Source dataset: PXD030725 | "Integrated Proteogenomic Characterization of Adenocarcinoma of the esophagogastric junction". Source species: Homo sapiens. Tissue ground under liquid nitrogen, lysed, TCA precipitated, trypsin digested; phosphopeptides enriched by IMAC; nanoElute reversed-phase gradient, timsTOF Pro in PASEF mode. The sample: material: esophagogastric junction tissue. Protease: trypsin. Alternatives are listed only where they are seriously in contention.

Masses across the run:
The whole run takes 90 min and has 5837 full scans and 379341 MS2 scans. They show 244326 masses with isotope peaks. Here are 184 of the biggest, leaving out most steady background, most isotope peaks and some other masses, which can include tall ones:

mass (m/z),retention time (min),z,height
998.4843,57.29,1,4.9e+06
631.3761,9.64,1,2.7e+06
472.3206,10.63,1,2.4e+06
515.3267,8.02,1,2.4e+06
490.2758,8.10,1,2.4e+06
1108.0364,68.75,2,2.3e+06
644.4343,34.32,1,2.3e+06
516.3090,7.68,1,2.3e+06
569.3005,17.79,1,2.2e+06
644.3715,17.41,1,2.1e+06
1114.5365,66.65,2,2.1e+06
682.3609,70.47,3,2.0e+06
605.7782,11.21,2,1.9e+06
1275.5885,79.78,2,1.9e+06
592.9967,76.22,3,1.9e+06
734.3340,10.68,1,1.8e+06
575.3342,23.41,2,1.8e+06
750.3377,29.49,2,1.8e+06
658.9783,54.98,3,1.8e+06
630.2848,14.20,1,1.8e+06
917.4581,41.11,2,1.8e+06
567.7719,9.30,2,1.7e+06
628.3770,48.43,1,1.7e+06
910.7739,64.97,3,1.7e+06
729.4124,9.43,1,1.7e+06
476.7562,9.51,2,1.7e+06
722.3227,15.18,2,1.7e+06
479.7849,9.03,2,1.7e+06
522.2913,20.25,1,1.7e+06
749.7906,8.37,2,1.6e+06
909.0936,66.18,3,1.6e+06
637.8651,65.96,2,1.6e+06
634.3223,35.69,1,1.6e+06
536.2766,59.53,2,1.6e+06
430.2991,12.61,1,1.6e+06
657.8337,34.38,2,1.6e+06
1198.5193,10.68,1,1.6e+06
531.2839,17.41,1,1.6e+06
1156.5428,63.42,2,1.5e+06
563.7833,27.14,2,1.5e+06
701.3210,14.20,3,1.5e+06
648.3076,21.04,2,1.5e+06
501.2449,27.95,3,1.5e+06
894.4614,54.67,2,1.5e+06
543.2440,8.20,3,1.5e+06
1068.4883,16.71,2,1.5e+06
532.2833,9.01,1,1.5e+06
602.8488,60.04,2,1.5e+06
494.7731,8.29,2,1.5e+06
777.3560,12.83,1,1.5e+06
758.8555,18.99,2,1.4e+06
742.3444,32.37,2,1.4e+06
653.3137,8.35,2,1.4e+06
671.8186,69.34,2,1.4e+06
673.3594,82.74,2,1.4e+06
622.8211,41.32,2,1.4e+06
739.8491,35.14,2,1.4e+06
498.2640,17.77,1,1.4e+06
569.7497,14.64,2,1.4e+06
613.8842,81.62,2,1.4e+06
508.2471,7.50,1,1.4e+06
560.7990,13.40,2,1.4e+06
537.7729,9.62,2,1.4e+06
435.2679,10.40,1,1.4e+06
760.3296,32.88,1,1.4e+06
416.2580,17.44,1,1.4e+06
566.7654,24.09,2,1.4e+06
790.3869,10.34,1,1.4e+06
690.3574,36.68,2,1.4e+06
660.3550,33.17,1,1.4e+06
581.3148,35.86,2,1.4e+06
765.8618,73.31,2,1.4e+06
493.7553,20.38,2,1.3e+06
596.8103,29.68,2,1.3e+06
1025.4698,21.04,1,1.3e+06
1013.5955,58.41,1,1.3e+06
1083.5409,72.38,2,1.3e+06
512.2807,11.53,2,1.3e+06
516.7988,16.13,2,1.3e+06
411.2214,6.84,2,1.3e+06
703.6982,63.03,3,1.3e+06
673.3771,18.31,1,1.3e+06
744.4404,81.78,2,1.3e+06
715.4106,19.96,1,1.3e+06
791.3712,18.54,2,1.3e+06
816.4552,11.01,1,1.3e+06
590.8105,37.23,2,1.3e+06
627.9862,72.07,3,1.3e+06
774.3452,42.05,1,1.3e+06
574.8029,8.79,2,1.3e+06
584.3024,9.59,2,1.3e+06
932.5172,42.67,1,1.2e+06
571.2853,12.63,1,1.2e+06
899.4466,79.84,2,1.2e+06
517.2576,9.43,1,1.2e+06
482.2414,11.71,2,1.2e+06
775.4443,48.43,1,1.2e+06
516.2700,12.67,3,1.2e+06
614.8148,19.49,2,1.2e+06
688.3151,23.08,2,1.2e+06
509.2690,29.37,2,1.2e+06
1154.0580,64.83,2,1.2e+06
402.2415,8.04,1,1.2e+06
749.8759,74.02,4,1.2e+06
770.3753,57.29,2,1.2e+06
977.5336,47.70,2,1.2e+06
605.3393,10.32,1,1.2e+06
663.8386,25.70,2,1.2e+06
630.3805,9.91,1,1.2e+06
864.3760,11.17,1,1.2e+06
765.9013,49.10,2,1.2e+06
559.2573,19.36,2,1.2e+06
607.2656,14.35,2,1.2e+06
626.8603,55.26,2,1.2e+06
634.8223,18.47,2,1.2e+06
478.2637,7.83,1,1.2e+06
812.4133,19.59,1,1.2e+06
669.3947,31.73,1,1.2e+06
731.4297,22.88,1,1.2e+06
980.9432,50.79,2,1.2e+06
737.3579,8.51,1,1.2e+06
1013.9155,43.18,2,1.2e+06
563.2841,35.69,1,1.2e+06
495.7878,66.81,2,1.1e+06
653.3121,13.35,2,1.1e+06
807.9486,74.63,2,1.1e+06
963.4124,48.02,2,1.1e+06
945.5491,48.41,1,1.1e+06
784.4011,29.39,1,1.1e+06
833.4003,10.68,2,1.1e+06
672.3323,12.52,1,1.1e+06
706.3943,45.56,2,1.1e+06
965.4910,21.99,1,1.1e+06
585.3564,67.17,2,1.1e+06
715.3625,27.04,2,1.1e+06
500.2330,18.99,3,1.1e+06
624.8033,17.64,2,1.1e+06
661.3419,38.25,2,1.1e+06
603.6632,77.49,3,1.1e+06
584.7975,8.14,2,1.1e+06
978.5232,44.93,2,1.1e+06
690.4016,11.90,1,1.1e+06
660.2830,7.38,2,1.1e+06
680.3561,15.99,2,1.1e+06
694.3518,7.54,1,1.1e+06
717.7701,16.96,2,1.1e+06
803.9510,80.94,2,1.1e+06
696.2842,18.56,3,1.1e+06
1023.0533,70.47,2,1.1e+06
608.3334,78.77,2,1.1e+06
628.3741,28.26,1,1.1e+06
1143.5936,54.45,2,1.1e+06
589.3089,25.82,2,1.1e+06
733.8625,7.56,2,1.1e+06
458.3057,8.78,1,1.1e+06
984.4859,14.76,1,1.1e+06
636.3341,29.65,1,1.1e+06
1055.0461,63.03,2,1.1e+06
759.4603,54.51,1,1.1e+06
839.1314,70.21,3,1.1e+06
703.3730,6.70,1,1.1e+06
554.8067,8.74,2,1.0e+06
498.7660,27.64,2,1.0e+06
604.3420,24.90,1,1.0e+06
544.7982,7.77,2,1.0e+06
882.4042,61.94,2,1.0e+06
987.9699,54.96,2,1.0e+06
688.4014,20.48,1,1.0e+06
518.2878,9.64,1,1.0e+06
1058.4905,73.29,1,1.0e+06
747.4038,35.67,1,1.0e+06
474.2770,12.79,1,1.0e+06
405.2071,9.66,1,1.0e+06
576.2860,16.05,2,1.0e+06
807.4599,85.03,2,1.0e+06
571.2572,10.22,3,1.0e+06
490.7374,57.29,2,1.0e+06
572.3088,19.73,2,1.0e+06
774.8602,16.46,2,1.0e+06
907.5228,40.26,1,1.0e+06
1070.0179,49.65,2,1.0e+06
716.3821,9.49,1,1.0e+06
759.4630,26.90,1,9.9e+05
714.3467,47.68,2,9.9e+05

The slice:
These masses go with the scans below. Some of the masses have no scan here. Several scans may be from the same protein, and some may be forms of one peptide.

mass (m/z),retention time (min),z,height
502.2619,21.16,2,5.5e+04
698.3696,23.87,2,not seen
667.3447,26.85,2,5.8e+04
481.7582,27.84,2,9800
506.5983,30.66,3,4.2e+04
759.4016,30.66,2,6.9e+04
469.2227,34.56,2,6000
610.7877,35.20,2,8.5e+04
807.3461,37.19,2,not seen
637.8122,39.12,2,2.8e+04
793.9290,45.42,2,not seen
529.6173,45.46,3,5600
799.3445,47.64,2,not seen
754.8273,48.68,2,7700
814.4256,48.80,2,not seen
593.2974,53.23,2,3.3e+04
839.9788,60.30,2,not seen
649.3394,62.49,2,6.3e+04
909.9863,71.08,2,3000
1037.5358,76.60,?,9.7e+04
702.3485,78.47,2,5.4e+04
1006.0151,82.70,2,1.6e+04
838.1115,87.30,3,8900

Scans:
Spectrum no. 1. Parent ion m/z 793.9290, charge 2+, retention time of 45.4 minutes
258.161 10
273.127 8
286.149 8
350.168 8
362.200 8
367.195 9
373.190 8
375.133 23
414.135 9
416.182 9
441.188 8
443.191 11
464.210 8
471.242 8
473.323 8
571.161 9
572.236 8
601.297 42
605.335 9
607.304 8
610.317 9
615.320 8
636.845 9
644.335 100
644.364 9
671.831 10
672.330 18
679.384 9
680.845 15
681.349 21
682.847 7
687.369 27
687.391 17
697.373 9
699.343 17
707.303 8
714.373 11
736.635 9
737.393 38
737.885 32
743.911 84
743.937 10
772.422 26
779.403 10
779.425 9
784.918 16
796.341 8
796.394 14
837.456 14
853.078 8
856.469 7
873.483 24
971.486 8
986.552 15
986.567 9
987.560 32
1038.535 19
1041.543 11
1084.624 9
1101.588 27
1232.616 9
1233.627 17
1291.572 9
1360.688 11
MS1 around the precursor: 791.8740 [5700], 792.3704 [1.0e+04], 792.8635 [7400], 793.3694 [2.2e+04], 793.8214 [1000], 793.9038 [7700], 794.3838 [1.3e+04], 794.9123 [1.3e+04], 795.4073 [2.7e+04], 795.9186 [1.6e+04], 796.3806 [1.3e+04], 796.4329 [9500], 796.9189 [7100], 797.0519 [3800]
Call: LLQMDLTKPGDISR, 0.99
Fragment assignments:
m/z 373.190: int. LQM
m/z 375.133: int. QMD
m/z 601.297: b5
m/z 644.335: y6
m/z 671.831: y12-H2O(2+)
m/z 672.330: y12-NH3(2+)
m/z 680.845: y12(2+)
m/z 681.349: y12(2+) M+1
m/z 714.373: b6
m/z 737.393: y13(2+)
m/z 772.422: y7
m/z 784.918: parent-H2O(2+)
m/z 856.469: y8-NH3
m/z 873.483: y8
m/z 986.567: y9
m/z 1101.588: y10
m/z 1232.616: y11
m/z 1360.688: y12

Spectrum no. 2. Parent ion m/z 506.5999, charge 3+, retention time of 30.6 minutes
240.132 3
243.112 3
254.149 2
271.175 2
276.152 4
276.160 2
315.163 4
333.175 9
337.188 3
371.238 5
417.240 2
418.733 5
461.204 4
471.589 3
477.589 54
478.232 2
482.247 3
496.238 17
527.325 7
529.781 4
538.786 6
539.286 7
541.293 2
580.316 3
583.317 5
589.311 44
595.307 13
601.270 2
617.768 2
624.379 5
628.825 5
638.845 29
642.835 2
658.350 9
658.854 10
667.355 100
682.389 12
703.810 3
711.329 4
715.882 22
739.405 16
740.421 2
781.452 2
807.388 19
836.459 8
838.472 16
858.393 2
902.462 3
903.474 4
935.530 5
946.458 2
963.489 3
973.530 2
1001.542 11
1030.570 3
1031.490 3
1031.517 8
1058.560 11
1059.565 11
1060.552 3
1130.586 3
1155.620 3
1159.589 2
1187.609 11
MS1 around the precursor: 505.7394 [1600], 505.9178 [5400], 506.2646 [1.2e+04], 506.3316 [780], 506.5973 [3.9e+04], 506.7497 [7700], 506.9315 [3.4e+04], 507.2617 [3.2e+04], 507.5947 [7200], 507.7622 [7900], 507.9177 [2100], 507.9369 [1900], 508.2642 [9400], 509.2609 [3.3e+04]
Call: SPGVTLRPDVYGEK, 0.99
Fragment assignments:
m/z 254.149: int. PGV
m/z 276.152: y2
m/z 315.163: y3-H2O
m/z 333.175: y3
m/z 371.238: int. TLR
m/z 477.589: y13(3+)
m/z 478.232: y4-H2O
m/z 482.247: y8(2+)
m/z 496.238: y4
m/z 529.781: y9-H2O(2+)
m/z 538.786: y9(2+)
m/z 539.286: y9(2+) M+1
m/z 589.311: y10(2+)
m/z 595.307: y5
m/z 624.379: int. PGVTLR
m/z 638.845: y11(2+)
m/z 658.350: y12-H2O(2+)
m/z 658.854: y12-H2O(2+) M+1
m/z 667.355: y12(2+)
m/z 715.882: y13(2+)
m/z 807.388: y7
m/z 946.458: y8-NH3
m/z 963.489: y8
m/z 1058.560: y9-H2O
m/z 1059.565: y9-H2O M+1

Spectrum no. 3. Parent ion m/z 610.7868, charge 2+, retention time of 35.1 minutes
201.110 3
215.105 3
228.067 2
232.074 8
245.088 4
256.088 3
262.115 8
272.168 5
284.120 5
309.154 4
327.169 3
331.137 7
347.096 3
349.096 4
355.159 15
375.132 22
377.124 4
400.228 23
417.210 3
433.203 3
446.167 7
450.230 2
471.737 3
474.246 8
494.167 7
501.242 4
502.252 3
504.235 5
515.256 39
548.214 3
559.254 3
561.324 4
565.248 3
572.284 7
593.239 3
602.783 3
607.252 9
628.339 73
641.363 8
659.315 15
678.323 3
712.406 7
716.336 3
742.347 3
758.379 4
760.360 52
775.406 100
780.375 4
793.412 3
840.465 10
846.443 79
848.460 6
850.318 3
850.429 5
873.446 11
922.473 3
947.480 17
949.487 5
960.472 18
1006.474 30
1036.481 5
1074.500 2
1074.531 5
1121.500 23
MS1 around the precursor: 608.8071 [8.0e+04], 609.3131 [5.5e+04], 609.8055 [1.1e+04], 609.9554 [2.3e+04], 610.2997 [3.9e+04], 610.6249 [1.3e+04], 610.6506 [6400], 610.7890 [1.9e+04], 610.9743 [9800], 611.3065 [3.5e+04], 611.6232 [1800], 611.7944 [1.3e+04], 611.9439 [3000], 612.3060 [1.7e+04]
Call: VDC[Carbamidomethyl]AFLDQPR, 0.99
Fragment assignments:
m/z 215.105: b2
m/z 232.074: int. C[Carbamidomethyl]A
m/z 272.168: y2
m/z 375.132: b3
m/z 400.228: y3
m/z 446.167: b4
m/z 494.167: int. DC[Carbamidomethyl]AF
m/z 515.256: y4
m/z 593.239: b5
m/z 628.339: y5
m/z 758.379: y6-NH3
m/z 775.406: y6
m/z 846.443: y7
m/z 1006.474: y8
m/z 1121.500: y9
Likely co-fragmented peptide: FNSITSAYYR (2+, m/z 611.30): b2 262.115, y3 501.242, y4 572.284, y5 659.315, y6 760.360, y7 873.446, y8 960.472

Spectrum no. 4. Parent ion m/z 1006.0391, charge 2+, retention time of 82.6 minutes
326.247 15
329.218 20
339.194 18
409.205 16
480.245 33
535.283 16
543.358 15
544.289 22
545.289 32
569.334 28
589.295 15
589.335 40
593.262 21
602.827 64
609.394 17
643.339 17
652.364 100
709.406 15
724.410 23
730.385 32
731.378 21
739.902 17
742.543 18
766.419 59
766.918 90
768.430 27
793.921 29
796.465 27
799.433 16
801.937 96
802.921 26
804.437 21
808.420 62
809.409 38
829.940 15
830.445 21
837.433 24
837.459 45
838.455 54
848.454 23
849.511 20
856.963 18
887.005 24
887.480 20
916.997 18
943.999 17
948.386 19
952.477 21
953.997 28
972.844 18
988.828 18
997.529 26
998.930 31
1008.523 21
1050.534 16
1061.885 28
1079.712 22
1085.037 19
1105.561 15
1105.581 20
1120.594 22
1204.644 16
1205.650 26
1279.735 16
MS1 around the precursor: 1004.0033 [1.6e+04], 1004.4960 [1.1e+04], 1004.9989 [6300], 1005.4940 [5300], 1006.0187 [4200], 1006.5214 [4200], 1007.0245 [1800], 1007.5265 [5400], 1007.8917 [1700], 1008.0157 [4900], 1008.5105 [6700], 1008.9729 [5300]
Call: ALC[Carbamidomethyl]HLNVPVTVVLDAAVGY, 0.75; none of these, 0.25
Fragment assignments:
m/z 409.205: y4
m/z 480.245: y5
m/z 544.289: b10-H2O(2+)
m/z 602.827: b11(2+)
m/z 609.394: int. PVTVVL
m/z 652.364: b12(2+)
m/z 766.419: b14(2+)
m/z 766.918: b14(2+) M+1
m/z 801.937: b15(2+)
m/z 808.420: b7
m/z 837.459: b16(2+)
m/z 887.005: b17(2+)
m/z 997.529: parent-NH3(2+)
m/z 1105.581: b10
m/z 1204.644: b11

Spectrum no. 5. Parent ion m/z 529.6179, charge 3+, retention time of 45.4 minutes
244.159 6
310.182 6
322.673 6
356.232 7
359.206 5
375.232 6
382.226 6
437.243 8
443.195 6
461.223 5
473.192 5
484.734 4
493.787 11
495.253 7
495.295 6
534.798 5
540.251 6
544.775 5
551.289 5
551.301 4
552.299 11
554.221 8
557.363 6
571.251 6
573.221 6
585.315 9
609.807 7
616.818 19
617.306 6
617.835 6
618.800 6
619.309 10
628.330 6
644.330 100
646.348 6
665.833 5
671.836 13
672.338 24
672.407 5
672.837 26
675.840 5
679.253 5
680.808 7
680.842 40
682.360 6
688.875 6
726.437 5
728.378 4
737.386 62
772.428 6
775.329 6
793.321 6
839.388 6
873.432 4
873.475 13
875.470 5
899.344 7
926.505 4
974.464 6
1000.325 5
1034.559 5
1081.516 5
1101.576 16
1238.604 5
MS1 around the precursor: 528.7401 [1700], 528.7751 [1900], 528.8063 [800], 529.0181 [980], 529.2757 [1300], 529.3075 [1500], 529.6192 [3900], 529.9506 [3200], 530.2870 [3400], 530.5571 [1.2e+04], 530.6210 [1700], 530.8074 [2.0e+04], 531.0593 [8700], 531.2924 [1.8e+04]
The same neutral mass as scan 1, at another charge and at about the same time. Recurring here: scan 1's y6, y7, y8, y10, y12(2+) and y13(2+).
Call: LLQMDLTKPGDISR, 0.99
Fragment assignments:
m/z 322.673: y6(2+)
m/z 375.232: y3
m/z 437.243: y8(2+)
m/z 493.787: y9(2+)
m/z 551.301: y10(2+)
m/z 616.818: y11(2+)
m/z 644.330: y6
m/z 671.836: y12-H2O(2+)
m/z 672.338: y12-NH3(2+)
m/z 672.837: y12-NH3(2+) M+1
m/z 680.842: y12(2+)
m/z 728.378: y13-H2O(2+)
m/z 737.386: y13(2+)
m/z 772.428: y7
m/z 873.475: y8
m/z 926.505: b8-NH3
m/z 1101.576: y10

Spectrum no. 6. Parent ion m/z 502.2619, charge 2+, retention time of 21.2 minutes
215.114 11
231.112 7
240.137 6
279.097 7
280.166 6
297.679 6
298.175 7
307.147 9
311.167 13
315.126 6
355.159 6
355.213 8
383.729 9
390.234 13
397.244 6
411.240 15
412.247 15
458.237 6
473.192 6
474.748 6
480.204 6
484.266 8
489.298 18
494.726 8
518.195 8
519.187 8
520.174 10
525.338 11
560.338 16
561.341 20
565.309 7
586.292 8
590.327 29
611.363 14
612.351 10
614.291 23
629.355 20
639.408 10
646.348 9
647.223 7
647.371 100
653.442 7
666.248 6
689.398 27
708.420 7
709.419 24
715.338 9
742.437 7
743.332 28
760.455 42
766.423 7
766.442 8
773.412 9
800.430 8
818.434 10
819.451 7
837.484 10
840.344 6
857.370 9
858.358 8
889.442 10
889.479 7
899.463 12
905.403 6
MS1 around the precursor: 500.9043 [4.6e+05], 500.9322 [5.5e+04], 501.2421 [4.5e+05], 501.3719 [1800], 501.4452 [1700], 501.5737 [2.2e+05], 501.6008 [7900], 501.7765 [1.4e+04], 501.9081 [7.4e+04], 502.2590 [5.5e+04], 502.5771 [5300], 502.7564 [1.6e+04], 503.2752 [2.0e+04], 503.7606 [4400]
Call: NAEVAIVC[Carbamidomethyl]K, 0.90
Fragment assignments:
m/z 307.147: y2
m/z 315.126: b3
m/z 590.327: y5
m/z 689.398: y6
m/z 800.430: y7-H2O
m/z 818.434: y7
m/z 889.479: y8

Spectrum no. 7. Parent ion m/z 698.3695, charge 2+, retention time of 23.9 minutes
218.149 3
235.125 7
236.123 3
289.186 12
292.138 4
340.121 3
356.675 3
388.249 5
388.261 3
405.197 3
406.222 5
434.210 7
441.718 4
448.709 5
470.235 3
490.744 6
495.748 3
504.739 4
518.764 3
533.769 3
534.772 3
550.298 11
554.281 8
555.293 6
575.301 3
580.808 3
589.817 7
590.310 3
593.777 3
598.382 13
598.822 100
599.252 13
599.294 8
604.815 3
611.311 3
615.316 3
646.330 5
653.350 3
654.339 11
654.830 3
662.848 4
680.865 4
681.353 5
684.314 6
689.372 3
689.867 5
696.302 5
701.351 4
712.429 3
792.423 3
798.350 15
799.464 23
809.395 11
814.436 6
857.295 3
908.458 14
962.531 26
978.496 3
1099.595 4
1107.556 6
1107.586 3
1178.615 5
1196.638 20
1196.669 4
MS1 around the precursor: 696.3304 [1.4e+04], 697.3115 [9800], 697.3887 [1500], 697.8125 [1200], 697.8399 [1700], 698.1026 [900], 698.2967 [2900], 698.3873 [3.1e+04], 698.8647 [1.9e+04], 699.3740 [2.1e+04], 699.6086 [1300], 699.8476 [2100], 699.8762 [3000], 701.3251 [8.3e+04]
Call: AQPHYSNPLVAAK, 0.99
Fragment assignments:
m/z 218.149: y2
m/z 289.186: y3
m/z 388.261: y4
m/z 434.210: b4
m/z 495.748: b9-H2O(2+)
m/z 504.739: b9(2+)
m/z 550.298: y10(2+)
m/z 554.281: b10(2+)
m/z 589.817: y11-H2O(2+)
m/z 590.310: y11-NH3(2+)
m/z 598.382: y6
m/z 598.822: y11(2+)
m/z 599.252: int. PHYSN
m/z 654.339: y12-NH3(2+)
m/z 662.848: y12(2+)
m/z 684.314: b6
m/z 689.372: parent-H2O(2+)
m/z 689.867: parent-NH3(2+)
m/z 696.302: int. PHYSNP
m/z 712.429: y7
m/z 798.350: b7
m/z 799.464: y8
m/z 962.531: y9
m/z 1099.595: y10
m/z 1107.556: b10
m/z 1178.615: b11
m/z 1196.638: y11

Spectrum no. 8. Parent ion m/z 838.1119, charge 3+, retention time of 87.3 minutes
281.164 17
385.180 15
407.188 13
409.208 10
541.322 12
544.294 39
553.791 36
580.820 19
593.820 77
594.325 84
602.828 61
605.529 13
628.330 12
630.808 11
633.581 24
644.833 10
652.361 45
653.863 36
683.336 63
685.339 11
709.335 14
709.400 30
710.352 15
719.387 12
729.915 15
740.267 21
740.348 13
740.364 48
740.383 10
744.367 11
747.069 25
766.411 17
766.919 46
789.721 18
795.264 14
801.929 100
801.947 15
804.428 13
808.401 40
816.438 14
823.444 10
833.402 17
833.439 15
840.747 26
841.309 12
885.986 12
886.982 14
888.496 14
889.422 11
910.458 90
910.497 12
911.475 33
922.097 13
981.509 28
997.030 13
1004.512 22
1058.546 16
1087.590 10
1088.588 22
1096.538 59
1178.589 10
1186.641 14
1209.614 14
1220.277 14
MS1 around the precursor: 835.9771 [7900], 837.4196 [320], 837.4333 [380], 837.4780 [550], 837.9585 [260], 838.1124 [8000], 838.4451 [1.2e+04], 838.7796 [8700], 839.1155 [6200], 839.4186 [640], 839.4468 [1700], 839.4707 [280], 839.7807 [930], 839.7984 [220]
Call: ALC[Carbamidomethyl]HLNVPVTVVLDAAVGYIMEK, 0.99
Fragment assignments:
m/z 407.188: y3
m/z 544.294: b10-H2O(2+)
m/z 593.820: b11-H2O(2+)
m/z 594.325: b11-NH3(2+)
m/z 602.828: b11(2+)
m/z 652.361: b12(2+)
m/z 683.336: y5
m/z 709.335: b6
m/z 740.364: y6
m/z 766.411: b14(2+)
m/z 801.929: b15(2+)
m/z 804.428: y15(2+)
m/z 808.401: b7
m/z 886.982: b17(2+)
m/z 910.458: y8
m/z 981.509: y9
m/z 997.030: b19(2+)
m/z 1004.512: b9
m/z 1087.590: b10-H2O
m/z 1096.538: y10
m/z 1186.641: b11-H2O
m/z 1209.614: y11

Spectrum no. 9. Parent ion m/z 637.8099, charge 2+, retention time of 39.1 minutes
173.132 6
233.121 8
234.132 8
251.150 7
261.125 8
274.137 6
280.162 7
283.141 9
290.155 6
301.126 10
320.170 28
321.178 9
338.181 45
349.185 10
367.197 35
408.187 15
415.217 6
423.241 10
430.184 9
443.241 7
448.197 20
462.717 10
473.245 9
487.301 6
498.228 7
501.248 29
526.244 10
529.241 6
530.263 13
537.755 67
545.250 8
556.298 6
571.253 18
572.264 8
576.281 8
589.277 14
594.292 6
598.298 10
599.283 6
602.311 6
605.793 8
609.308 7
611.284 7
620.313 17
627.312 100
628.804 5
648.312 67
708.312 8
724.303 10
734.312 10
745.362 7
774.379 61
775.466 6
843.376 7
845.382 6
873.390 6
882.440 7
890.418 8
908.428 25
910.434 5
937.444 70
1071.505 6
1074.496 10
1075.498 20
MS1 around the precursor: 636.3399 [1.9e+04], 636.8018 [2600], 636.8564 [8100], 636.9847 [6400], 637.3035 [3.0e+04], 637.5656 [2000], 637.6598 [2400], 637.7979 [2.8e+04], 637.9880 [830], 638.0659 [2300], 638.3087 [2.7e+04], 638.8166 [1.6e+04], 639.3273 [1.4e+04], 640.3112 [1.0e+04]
Call: SLHYFPYYGK, 0.99
Fragment assignments:
m/z 251.150: int. LH
m/z 261.125: int. PY
m/z 320.170: b3-H2O
m/z 338.181: b3
m/z 349.185: y3-H2O
m/z 367.197: y3
m/z 448.197: int. HYF
m/z 501.248: b4
m/z 529.241: y8-NH3(2+)
m/z 530.263: y4
m/z 537.755: y8(2+)
m/z 545.250: int. HYFP
m/z 571.253: int. YFPY
m/z 594.292: y9(2+)
m/z 620.313: a5
m/z 627.312: y5
m/z 628.804: parent-H2O(2+)
m/z 648.312: b5
m/z 745.362: b6
m/z 774.379: y6
m/z 890.418: b7-H2O
m/z 908.428: b7
m/z 937.444: y7
m/z 1074.496: y8

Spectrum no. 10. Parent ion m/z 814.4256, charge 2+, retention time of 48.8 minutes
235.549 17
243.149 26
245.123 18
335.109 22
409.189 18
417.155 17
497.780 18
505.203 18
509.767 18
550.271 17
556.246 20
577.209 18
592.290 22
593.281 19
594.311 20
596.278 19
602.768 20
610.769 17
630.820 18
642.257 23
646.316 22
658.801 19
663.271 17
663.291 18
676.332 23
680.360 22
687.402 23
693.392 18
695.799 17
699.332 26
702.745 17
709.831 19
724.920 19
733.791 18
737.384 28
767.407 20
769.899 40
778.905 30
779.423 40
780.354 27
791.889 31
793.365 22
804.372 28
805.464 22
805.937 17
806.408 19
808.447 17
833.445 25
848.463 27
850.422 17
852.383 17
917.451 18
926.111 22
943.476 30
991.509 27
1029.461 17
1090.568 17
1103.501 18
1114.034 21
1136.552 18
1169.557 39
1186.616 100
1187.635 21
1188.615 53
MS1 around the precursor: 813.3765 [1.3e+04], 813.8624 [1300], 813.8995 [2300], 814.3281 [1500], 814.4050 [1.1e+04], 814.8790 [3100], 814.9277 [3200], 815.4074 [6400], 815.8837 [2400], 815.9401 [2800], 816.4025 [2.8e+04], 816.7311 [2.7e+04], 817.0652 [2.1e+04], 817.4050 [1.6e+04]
Call: AQNKPFYVVAESFK, 0.90
Fragment assignments:
m/z 680.360: y6
m/z 769.899: y13-H2O(2+)
m/z 778.905: y13(2+)
m/z 779.423: y7
m/z 1186.616: y10

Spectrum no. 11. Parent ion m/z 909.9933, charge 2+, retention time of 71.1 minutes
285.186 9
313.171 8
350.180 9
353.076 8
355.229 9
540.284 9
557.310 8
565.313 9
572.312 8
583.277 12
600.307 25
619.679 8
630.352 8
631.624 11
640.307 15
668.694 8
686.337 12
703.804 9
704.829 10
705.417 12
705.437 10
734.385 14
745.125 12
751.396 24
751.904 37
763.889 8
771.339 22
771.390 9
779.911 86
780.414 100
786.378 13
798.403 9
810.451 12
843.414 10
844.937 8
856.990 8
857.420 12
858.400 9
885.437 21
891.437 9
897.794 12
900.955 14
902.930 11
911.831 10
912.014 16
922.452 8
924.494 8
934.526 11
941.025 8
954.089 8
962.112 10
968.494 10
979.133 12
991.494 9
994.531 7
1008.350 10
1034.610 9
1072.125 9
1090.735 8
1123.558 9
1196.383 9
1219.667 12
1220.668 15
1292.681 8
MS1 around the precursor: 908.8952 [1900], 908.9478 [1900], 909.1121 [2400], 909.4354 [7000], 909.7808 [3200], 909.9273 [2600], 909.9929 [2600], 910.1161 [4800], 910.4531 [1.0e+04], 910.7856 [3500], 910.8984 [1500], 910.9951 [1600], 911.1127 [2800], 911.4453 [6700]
Call: FLGPNAGEVTQGFALGIK, 0.90
Fragment assignments:
m/z 355.229: int. ALGI
m/z 572.312: a6
m/z 583.277: b6-NH3
m/z 600.307: b6
m/z 640.307: b7-NH3
m/z 705.437: y7
m/z 751.396: y15(2+)
m/z 751.904: y15(2+) M+1
m/z 771.390: y16-NH3(2+)
m/z 779.911: y16(2+)
m/z 780.414: y16(2+) M+1
m/z 786.378: b8
m/z 885.437: b9
m/z 934.526: y9
m/z 968.494: b10-H2O
m/z 1219.667: y12
m/z 1220.668: y12 M+1

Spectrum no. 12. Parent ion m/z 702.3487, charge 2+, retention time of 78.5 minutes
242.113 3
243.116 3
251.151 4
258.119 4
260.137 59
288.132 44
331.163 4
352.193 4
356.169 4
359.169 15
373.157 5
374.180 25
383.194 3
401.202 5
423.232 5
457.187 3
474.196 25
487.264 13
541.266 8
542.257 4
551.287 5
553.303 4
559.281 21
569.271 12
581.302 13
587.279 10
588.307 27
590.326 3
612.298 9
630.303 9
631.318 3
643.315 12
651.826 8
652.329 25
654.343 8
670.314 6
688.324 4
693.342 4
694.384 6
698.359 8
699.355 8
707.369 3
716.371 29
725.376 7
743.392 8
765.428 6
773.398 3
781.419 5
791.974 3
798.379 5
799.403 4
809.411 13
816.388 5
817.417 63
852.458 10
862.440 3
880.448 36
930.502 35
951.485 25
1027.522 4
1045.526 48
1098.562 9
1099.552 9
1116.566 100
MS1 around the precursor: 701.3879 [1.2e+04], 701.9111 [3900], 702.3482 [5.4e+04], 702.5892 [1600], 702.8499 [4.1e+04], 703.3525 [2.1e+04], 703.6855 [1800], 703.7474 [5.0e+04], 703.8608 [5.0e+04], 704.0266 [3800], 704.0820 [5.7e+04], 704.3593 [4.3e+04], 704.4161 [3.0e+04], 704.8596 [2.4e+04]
Call: TWADLTQTLHAF, 0.99
Fragment assignments:
m/z 251.151: int. LH
m/z 260.137: a2
m/z 288.132: b2
m/z 352.193: int. TLH
m/z 356.169: y3-H2O
m/z 359.169: b3
m/z 374.180: y3
m/z 401.202: int. ADLT
m/z 423.232: int. TLHA
m/z 474.196: b4
m/z 487.264: y4
m/z 559.281: a5
m/z 569.271: b5-H2O
m/z 587.279: b5
m/z 588.307: y5
m/z 643.315: y11-NH3(2+)
m/z 651.826: y11(2+)
m/z 670.314: b6-H2O
m/z 688.324: b6
m/z 693.342: parent-H2O(2+)
m/z 698.359: y6-H2O
m/z 716.371: y6
m/z 798.379: b7-H2O
m/z 799.403: y7-H2O
m/z 816.388: b7
m/z 817.417: y7
m/z 930.502: y8
m/z 1027.522: y9-H2O
m/z 1045.526: y9
m/z 1098.562: y10-H2O
m/z 1099.552: y10-NH3
m/z 1116.566: y10

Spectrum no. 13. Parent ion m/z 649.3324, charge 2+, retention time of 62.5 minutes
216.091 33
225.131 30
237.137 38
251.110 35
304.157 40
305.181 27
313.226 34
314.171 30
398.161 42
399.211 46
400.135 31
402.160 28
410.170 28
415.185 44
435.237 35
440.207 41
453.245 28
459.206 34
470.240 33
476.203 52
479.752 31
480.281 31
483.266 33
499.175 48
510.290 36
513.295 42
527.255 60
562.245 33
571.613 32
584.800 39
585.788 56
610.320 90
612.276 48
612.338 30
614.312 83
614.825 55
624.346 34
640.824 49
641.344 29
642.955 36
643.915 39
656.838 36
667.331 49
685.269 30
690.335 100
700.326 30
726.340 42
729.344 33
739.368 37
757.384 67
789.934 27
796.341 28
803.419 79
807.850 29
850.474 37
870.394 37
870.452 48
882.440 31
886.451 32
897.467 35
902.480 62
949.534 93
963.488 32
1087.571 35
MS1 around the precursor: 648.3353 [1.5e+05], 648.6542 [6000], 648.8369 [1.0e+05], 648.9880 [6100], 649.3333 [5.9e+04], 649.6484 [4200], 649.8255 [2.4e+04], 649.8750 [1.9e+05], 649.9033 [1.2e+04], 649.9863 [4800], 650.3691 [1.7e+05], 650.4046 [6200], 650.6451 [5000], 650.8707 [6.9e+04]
Call: AELGGISELASGPP, 0.60; none of these, 0.40
Fragment assignments:
m/z 314.171: b3
m/z 610.320: b7-H2O
m/z 640.824: parent-NH3(2+)
m/z 739.368: b8-H2O
m/z 757.384: b8
m/z 870.452: b9

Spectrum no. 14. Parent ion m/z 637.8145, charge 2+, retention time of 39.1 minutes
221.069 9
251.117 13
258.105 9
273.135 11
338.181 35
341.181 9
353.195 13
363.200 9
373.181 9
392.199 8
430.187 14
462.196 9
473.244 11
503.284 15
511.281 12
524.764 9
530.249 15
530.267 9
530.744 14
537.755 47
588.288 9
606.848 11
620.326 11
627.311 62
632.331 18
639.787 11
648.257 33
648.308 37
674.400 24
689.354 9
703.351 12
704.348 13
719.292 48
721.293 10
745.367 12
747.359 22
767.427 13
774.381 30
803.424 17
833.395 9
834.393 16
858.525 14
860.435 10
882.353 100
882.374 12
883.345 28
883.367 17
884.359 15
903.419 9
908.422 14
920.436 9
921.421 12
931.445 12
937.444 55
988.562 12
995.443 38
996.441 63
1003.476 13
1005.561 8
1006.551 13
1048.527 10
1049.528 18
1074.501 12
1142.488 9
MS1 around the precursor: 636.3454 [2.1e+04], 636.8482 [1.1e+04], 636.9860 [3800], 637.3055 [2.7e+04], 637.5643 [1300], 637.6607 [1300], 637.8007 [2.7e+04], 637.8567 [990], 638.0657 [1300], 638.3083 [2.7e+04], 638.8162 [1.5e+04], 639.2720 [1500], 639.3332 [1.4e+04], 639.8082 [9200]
Same precursor as scan 9 and at about the same time. Recurring here: that scan's b5, b6, b7, y5, y6, y7, y8 and y8(2+).
Call: SLHYFPYYGK, 0.99
Fragment assignments:
m/z 338.181: b3
m/z 373.181: b6(2+)
m/z 537.755: y8(2+)
m/z 627.311: y5
m/z 648.308: b5
m/z 745.367: b6
m/z 774.381: y6
m/z 908.422: b7
m/z 937.444: y7
m/z 1074.501: y8

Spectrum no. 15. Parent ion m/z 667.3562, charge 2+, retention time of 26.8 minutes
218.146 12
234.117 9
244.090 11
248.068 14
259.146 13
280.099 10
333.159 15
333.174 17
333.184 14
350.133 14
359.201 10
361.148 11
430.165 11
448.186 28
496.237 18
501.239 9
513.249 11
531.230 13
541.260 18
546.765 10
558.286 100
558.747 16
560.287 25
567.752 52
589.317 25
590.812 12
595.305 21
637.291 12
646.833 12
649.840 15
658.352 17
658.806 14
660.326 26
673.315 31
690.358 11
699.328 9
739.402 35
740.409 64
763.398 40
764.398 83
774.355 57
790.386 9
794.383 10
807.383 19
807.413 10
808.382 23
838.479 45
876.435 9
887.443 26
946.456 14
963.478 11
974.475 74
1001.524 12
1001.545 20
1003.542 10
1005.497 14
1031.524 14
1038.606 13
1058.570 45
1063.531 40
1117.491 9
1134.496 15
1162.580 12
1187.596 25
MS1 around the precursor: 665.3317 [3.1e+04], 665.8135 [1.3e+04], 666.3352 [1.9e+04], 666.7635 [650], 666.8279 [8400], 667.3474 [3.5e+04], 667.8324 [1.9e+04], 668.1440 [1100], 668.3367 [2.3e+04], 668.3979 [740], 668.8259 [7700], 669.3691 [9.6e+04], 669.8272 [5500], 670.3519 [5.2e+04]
Against scan 2, the neutral mass is about 184.08 Da lighter. Recurring here: that scan's y3, y4, y5, y7, y8 and y10(2+).
Call: GVTLRPDVYGEK, 0.99
Fragment assignments:
m/z 333.174: y3
m/z 350.133: int. YGE
m/z 496.237: y4
m/z 589.317: y10(2+)
m/z 595.305: y5
m/z 658.352: parent-H2O(2+)
m/z 739.402: b7
m/z 807.383: y7
m/z 838.479: b8
m/z 946.456: y8-NH3
m/z 963.478: y8
m/z 1001.545: b9
m/z 1058.570: b10
m/z 1187.596: b11

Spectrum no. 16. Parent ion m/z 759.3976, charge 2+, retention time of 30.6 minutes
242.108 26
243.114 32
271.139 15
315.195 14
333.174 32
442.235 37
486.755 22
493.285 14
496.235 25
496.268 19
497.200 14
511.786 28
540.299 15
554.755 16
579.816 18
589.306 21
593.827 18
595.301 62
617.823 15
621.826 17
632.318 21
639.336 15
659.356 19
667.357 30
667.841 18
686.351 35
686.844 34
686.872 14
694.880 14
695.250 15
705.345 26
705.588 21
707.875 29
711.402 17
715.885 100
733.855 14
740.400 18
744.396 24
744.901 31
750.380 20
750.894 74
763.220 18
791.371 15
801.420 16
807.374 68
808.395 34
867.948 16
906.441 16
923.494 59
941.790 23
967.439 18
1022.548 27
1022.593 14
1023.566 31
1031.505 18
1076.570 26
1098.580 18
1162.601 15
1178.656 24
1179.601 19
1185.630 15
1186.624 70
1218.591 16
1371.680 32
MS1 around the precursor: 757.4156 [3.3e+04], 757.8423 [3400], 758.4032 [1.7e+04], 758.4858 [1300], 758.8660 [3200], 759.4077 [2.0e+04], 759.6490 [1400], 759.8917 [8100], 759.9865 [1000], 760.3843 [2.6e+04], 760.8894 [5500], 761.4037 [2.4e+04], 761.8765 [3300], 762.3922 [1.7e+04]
Same neutral mass as scan 2, in a different charge state and at about the same time. Shared peaks include scan 2's y3, y4, y5, y7, y10(2+), y12(2+) and y13(2+).
Call: SPGVTLRPDVYGEK, 0.99
Fragment assignments:
m/z 333.174: y3
m/z 442.235: b5
m/z 496.235: y4
m/z 511.786: b10(2+)
m/z 589.306: y10(2+)
m/z 595.301: y5
m/z 621.826: b12(2+)
m/z 667.357: y12(2+)
m/z 686.351: b13(2+)
m/z 711.402: b7
m/z 715.885: y13(2+)
m/z 750.894: parent-NH3(2+)
m/z 807.374: y7
m/z 923.494: b9
m/z 1022.548: b10
m/z 1076.570: y9
m/z 1185.630: b11
m/z 1371.680: b13

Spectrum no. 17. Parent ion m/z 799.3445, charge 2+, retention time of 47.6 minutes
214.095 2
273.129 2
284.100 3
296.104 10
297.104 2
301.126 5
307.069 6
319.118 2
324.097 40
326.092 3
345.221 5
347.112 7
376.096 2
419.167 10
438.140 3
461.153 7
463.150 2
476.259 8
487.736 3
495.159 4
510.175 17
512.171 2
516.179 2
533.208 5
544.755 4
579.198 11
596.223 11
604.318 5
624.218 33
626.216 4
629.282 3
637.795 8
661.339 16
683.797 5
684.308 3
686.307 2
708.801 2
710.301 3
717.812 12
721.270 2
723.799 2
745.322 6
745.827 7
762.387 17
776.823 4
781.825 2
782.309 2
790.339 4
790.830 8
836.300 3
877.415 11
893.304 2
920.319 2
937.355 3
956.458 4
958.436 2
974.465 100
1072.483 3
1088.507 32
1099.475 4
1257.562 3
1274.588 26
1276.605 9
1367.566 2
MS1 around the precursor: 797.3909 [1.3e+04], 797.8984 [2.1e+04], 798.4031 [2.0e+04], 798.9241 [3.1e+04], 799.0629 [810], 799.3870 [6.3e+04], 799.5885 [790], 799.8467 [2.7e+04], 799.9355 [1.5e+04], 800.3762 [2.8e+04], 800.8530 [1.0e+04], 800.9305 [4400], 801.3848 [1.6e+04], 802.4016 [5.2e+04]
Call: YC[Carbamidomethyl]WNPDTGQMLGR, 0.99
Fragment assignments:
m/z 296.104: a2
m/z 301.126: int. WN
m/z 319.118: int. C[Carbamidomethyl]W-CO
m/z 324.097: b2
m/z 345.221: y3
m/z 347.112: int. C[Carbamidomethyl]W
m/z 461.153: int. C[Carbamidomethyl]WN
m/z 476.259: y4
m/z 487.736: y9(2+)
m/z 510.175: b3
m/z 544.755: y10(2+)
m/z 596.223: a4
m/z 604.318: y5
m/z 624.218: b4
m/z 629.282: y11-NH3(2+)
m/z 637.795: y11(2+)
m/z 661.339: y6
m/z 708.801: y12-H2O(2+)
m/z 717.812: y12(2+)
m/z 721.270: b5
m/z 762.387: y7
m/z 790.339: parent-H2O(2+)
m/z 790.830: parent-NH3(2+)
m/z 836.300: b6
m/z 877.415: y8
m/z 920.319: b7-NH3
m/z 956.458: y9-H2O
m/z 974.465: y9
m/z 1088.507: y10
m/z 1257.562: y11-NH3
m/z 1274.588: y11

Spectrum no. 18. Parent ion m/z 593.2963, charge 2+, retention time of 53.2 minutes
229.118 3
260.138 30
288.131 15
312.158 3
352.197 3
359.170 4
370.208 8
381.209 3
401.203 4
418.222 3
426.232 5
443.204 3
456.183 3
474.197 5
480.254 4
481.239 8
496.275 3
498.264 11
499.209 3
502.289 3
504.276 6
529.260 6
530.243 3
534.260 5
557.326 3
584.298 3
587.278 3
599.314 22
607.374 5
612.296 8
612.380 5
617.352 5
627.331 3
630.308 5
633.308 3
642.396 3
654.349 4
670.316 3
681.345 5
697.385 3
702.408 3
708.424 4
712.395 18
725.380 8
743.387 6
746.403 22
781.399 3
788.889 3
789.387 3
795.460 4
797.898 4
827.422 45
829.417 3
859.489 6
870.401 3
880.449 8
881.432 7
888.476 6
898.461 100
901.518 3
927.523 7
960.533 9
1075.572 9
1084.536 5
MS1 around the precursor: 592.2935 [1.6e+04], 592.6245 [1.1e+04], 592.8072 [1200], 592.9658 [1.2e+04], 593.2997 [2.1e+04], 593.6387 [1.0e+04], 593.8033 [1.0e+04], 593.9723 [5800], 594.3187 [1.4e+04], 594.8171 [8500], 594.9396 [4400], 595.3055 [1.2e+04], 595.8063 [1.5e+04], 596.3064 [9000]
Compared with scan 12, this peptide measures about 218.10 Da lighter. Recurring here: scan 12's b2, b3, b4 and b5. Shifted by that mass: that scan's y5 to 370.208 (y3 here), y6 to 498.264 (y4 here), y7 to 599.314 (y5 here), y8 to 712.395 (y6 here), y9 to 827.422 (y7 here).
Call: TWADLTQTLH, 0.99
Fragment assignments:
m/z 229.118: int. DL
m/z 260.138: a2
m/z 288.131: b2
m/z 352.197: y3-H2O
m/z 359.170: b3
m/z 370.208: y3
m/z 401.203: int. ADLT
m/z 456.183: b4-H2O
m/z 474.197: b4
m/z 480.254: y4-H2O
m/z 481.239: y4-NH3
m/z 498.264: y4
m/z 534.260: y9-NH3(2+)
m/z 587.278: b5
m/z 599.314: y5
m/z 670.316: b6-H2O
m/z 712.395: y6
m/z 827.422: y7
m/z 880.449: y8-H2O
m/z 881.432: y8-NH3
m/z 898.461: y8
m/z 1084.536: y9

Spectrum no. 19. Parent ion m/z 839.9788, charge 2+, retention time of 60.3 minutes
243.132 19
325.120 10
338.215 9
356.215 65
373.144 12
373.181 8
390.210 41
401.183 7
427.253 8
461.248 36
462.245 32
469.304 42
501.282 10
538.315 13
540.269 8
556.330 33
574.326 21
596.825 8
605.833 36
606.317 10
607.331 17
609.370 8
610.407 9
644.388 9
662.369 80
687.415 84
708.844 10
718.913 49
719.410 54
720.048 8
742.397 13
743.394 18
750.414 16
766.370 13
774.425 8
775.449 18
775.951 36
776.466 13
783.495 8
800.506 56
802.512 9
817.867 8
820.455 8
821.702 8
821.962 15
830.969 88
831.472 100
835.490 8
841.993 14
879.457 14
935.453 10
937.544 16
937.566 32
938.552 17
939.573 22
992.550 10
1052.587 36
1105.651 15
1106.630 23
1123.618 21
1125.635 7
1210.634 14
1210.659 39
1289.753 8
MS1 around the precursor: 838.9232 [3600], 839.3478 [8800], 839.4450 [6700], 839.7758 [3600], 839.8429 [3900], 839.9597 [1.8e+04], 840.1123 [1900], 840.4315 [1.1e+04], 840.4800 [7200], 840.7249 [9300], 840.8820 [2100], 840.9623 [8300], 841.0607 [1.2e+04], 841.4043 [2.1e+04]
Call: EILLSADHIIIATGGR, 0.99
Fragment assignments:
m/z 243.132: b2
m/z 356.215: b3
m/z 373.181: y4-NH3
m/z 390.210: y4
m/z 461.248: y5
m/z 469.304: b4
m/z 538.315: b5-H2O
m/z 556.330: b5
m/z 574.326: y6
m/z 596.825: y12-H2O(2+)
m/z 605.833: y12(2+)
m/z 609.370: b6-H2O
m/z 662.369: y13(2+)
m/z 687.415: y7
m/z 718.913: y14(2+)
m/z 719.410: y14(2+) M+1
m/z 742.397: b7
m/z 775.449: y15(2+)
m/z 800.506: y8
m/z 830.969: parent-H2O(2+)
m/z 831.472: parent-NH3(2+)
m/z 879.457: b8
m/z 937.566: y9
m/z 992.550: b9
m/z 1052.587: y10
m/z 1123.618: y11
m/z 1210.659: y12
m/z 1289.753: b12

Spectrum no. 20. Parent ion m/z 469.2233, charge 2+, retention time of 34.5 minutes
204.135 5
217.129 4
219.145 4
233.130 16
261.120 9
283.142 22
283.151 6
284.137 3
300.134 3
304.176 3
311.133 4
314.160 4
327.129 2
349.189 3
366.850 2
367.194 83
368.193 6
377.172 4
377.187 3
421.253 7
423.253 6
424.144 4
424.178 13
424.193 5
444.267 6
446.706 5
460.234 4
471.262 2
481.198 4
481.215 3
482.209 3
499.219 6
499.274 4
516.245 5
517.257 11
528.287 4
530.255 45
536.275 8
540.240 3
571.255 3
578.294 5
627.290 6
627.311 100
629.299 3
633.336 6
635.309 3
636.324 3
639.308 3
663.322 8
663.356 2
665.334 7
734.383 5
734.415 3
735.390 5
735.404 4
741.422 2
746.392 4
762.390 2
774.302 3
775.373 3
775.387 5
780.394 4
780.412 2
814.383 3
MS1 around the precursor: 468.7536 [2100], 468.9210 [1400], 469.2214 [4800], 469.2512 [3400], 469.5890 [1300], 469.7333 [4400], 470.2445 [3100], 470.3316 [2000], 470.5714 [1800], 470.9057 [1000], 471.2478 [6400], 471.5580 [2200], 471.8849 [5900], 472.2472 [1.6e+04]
Against scan 9, this peptide measures about 337.17 Da lighter. Shared peaks include scan 9's y3, y4 and y5. Shifted by that mass: scan 9's b5 to 311.133 (b2 here), b7 to 571.255 (b4 here).
Call: YFPYYGK, 0.95
Fragment assignments:
m/z 204.135: y2
m/z 261.120: int. PY
m/z 283.142: a2
m/z 311.133: b2
m/z 314.160: y5(2+)
m/z 367.194: y3
m/z 530.255: y4
m/z 571.255: b4
m/z 627.311: y5

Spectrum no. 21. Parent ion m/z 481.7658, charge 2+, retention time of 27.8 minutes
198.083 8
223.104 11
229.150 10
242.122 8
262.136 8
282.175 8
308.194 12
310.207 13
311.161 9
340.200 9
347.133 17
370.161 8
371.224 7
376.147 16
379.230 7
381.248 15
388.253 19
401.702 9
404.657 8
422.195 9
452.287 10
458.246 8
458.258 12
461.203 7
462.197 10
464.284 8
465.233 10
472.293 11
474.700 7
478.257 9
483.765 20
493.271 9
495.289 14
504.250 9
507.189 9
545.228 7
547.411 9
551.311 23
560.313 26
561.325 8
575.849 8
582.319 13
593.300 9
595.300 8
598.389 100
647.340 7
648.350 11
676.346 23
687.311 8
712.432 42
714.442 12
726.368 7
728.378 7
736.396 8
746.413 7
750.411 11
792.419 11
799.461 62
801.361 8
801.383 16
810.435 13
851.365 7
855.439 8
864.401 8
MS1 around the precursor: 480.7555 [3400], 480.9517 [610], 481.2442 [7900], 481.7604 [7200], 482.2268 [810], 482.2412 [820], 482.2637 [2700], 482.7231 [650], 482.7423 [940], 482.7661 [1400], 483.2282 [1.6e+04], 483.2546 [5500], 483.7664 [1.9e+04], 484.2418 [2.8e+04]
Compared with scan 7, this peptide measures about 433.21 Da lighter. Recurring here: that scan's y4, y6, y7 and y8.
Call: YSNPLVAAK, 0.99
Fragment assignments:
m/z 223.104: a2
m/z 347.133: b3-H2O
m/z 371.224: y4-NH3
m/z 381.248: int. PLVA
m/z 388.253: y4
m/z 452.287: int. PLVAA
m/z 462.197: b4
m/z 598.389: y6
m/z 712.432: y7
m/z 799.461: y8

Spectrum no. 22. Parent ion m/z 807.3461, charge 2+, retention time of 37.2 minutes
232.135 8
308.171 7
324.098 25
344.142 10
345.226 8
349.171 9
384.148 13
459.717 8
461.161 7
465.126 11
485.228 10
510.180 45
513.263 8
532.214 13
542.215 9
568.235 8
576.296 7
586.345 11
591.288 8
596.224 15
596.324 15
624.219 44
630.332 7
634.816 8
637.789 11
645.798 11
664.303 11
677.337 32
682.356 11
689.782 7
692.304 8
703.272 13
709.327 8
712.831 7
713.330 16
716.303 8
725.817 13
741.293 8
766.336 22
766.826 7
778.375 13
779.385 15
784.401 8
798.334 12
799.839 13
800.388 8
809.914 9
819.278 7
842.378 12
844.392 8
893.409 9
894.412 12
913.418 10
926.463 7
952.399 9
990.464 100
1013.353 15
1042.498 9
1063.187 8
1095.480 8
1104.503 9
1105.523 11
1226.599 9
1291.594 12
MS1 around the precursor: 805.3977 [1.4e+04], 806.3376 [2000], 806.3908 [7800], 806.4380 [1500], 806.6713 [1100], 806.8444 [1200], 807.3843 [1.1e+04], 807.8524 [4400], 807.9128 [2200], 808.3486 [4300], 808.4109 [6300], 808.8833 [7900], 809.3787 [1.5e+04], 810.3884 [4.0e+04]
Against scan 17, this peptide measures about 16.00 Da heavier. Recurring here: that scan's b2, b3, b4 and y3. Shifted by that mass: scan 17's y6 to 677.337, y7 to 778.375, y8 to 893.409, y9 to 990.464, y10 to 1104.503.
Call: YC[Carbamidomethyl]WNPDTGQM[Oxidation]LGR, 0.99
Fragment assignments:
m/z 324.098: b2
m/z 345.226: y3
m/z 461.161: int. C[Carbamidomethyl]WN
m/z 510.180: b3
m/z 596.224: a4
m/z 624.219: b4
m/z 645.798: y11(2+)
m/z 677.337: y6
m/z 703.272: b5-H2O
m/z 725.817: y12(2+)
m/z 778.375: y7
m/z 798.334: parent-H2O(2+)
m/z 819.278: b6-NH3
m/z 893.409: y8
m/z 926.463: y9-CH4SO
m/z 990.464: y9
m/z 1104.503: y10

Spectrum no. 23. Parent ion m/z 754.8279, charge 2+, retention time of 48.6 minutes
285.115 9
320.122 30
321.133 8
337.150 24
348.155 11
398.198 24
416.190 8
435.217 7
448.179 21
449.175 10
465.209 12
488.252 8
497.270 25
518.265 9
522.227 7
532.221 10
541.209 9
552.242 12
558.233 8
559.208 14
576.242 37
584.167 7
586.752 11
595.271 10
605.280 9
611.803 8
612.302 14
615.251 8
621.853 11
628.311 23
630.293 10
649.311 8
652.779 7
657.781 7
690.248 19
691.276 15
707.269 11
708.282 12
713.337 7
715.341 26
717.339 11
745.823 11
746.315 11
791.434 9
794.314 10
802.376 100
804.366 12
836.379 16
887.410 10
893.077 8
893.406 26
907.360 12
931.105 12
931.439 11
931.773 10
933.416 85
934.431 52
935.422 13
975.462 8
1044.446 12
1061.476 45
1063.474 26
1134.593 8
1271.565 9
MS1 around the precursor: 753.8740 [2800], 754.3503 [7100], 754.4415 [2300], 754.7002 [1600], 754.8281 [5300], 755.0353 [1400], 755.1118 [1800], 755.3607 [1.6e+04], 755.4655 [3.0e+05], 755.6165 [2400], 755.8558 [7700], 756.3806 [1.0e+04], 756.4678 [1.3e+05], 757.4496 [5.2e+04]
Call: GFDQQMSSMVIEH, 0.99
Fragment assignments:
m/z 285.115: y2
m/z 320.122: b3
m/z 398.198: y3
m/z 448.179: b4
m/z 497.270: y4
m/z 522.227: y9-H2O(2+)
m/z 558.233: b5-H2O
m/z 559.208: b5-NH3
m/z 576.242: b5
m/z 586.752: y10-NH3(2+)
m/z 595.271: y10(2+)
m/z 628.311: y5
m/z 652.779: y11(2+)
m/z 690.248: b6-NH3
m/z 707.269: b6
m/z 715.341: y6
m/z 745.823: parent-H2O(2+)
m/z 746.315: parent-NH3(2+)
m/z 794.314: b7
m/z 802.376: y7
m/z 933.416: y8
m/z 1044.446: y9-NH3
m/z 1061.476: y9

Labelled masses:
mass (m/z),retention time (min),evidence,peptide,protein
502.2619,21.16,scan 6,NAEVAIVC[Carbamidomethyl]K,ATP4B
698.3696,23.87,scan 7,AQPHYSNPLVAAK,ATP4B
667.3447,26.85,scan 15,GVTLRPDVYGEK,ATP4B
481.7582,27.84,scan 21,YSNPLVAAK,ATP4B
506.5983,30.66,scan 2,SPGVTLRPDVYGEK,ATP4B
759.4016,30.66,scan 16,SPGVTLRPDVYGEK,ATP4B
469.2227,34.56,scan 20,YFPYYGK,ATP4B (or a close relative)
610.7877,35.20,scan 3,VDC[Carbamidomethyl]AFLDQPR,ATP4B
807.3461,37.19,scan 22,YC[Carbamidomethyl]WNPDTGQM[Oxidation]LGR,ATP4B
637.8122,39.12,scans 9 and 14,SLHYFPYYGK,ATP4B
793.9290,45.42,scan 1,LLQMDLTKPGDISR,HSD11B2
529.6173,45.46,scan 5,LLQMDLTKPGDISR,HSD11B2
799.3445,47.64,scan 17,YC[Carbamidomethyl]WNPDTGQMLGR,ATP4B
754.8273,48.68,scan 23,GFDQQMSSMVIEH,TXNRD2
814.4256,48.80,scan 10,AQNKPFYVVAESFK,EIF2B1
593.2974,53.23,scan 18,TWADLTQTLH,ATP4B
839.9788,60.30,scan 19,EILLSADHIIIATGGR,TXNRD2
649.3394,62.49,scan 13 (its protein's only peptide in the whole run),AELGGISELASGPP (uncertain),"SLC41A3 (or a close relative), if the peptide is right (rests on one peptide)"
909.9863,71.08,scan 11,FLGPNAGEVTQGFALGIK,TXNRD2
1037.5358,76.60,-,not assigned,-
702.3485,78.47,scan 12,TWADLTQTLHAF,ATP4B
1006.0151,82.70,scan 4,ALC[Carbamidomethyl]HLNVPVTVVLDAAVGY (uncertain),"EIF2B1, if the peptide is right"
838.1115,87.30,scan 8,ALC[Carbamidomethyl]HLNVPVTVVLDAAVGYIMEK,EIF2B1

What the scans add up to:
- Scans 2, 3, 6, 7, 9, 12, 14, 15, 16, 17, 18, 20, 21 and 22: 11 peptides of Potassium-transporting ATPase subunit beta (ATP4B, P51164). These scans cover residues 20-32, 79-92, 105-116, 199-208, 226-235, 237-249 and 256-264 of its 291 residues. 1 of the peptides could also come from a close relative.
- Scans 8 and 10: 2 peptides of Translation initiation factor eIF2B subunit alpha (EIF2B1, Q14232). These scans cover residues 167-189 and 221-234 of its 305 residues. Scan 4 may belong here too.
- Scans 11, 19 and 23: 3 peptides of Thioredoxin reductase 2, mitochondrial (TXNRD2, Q9NNW7). These scans cover residues 176-191, 255-267 and 465-482 of its 524 residues.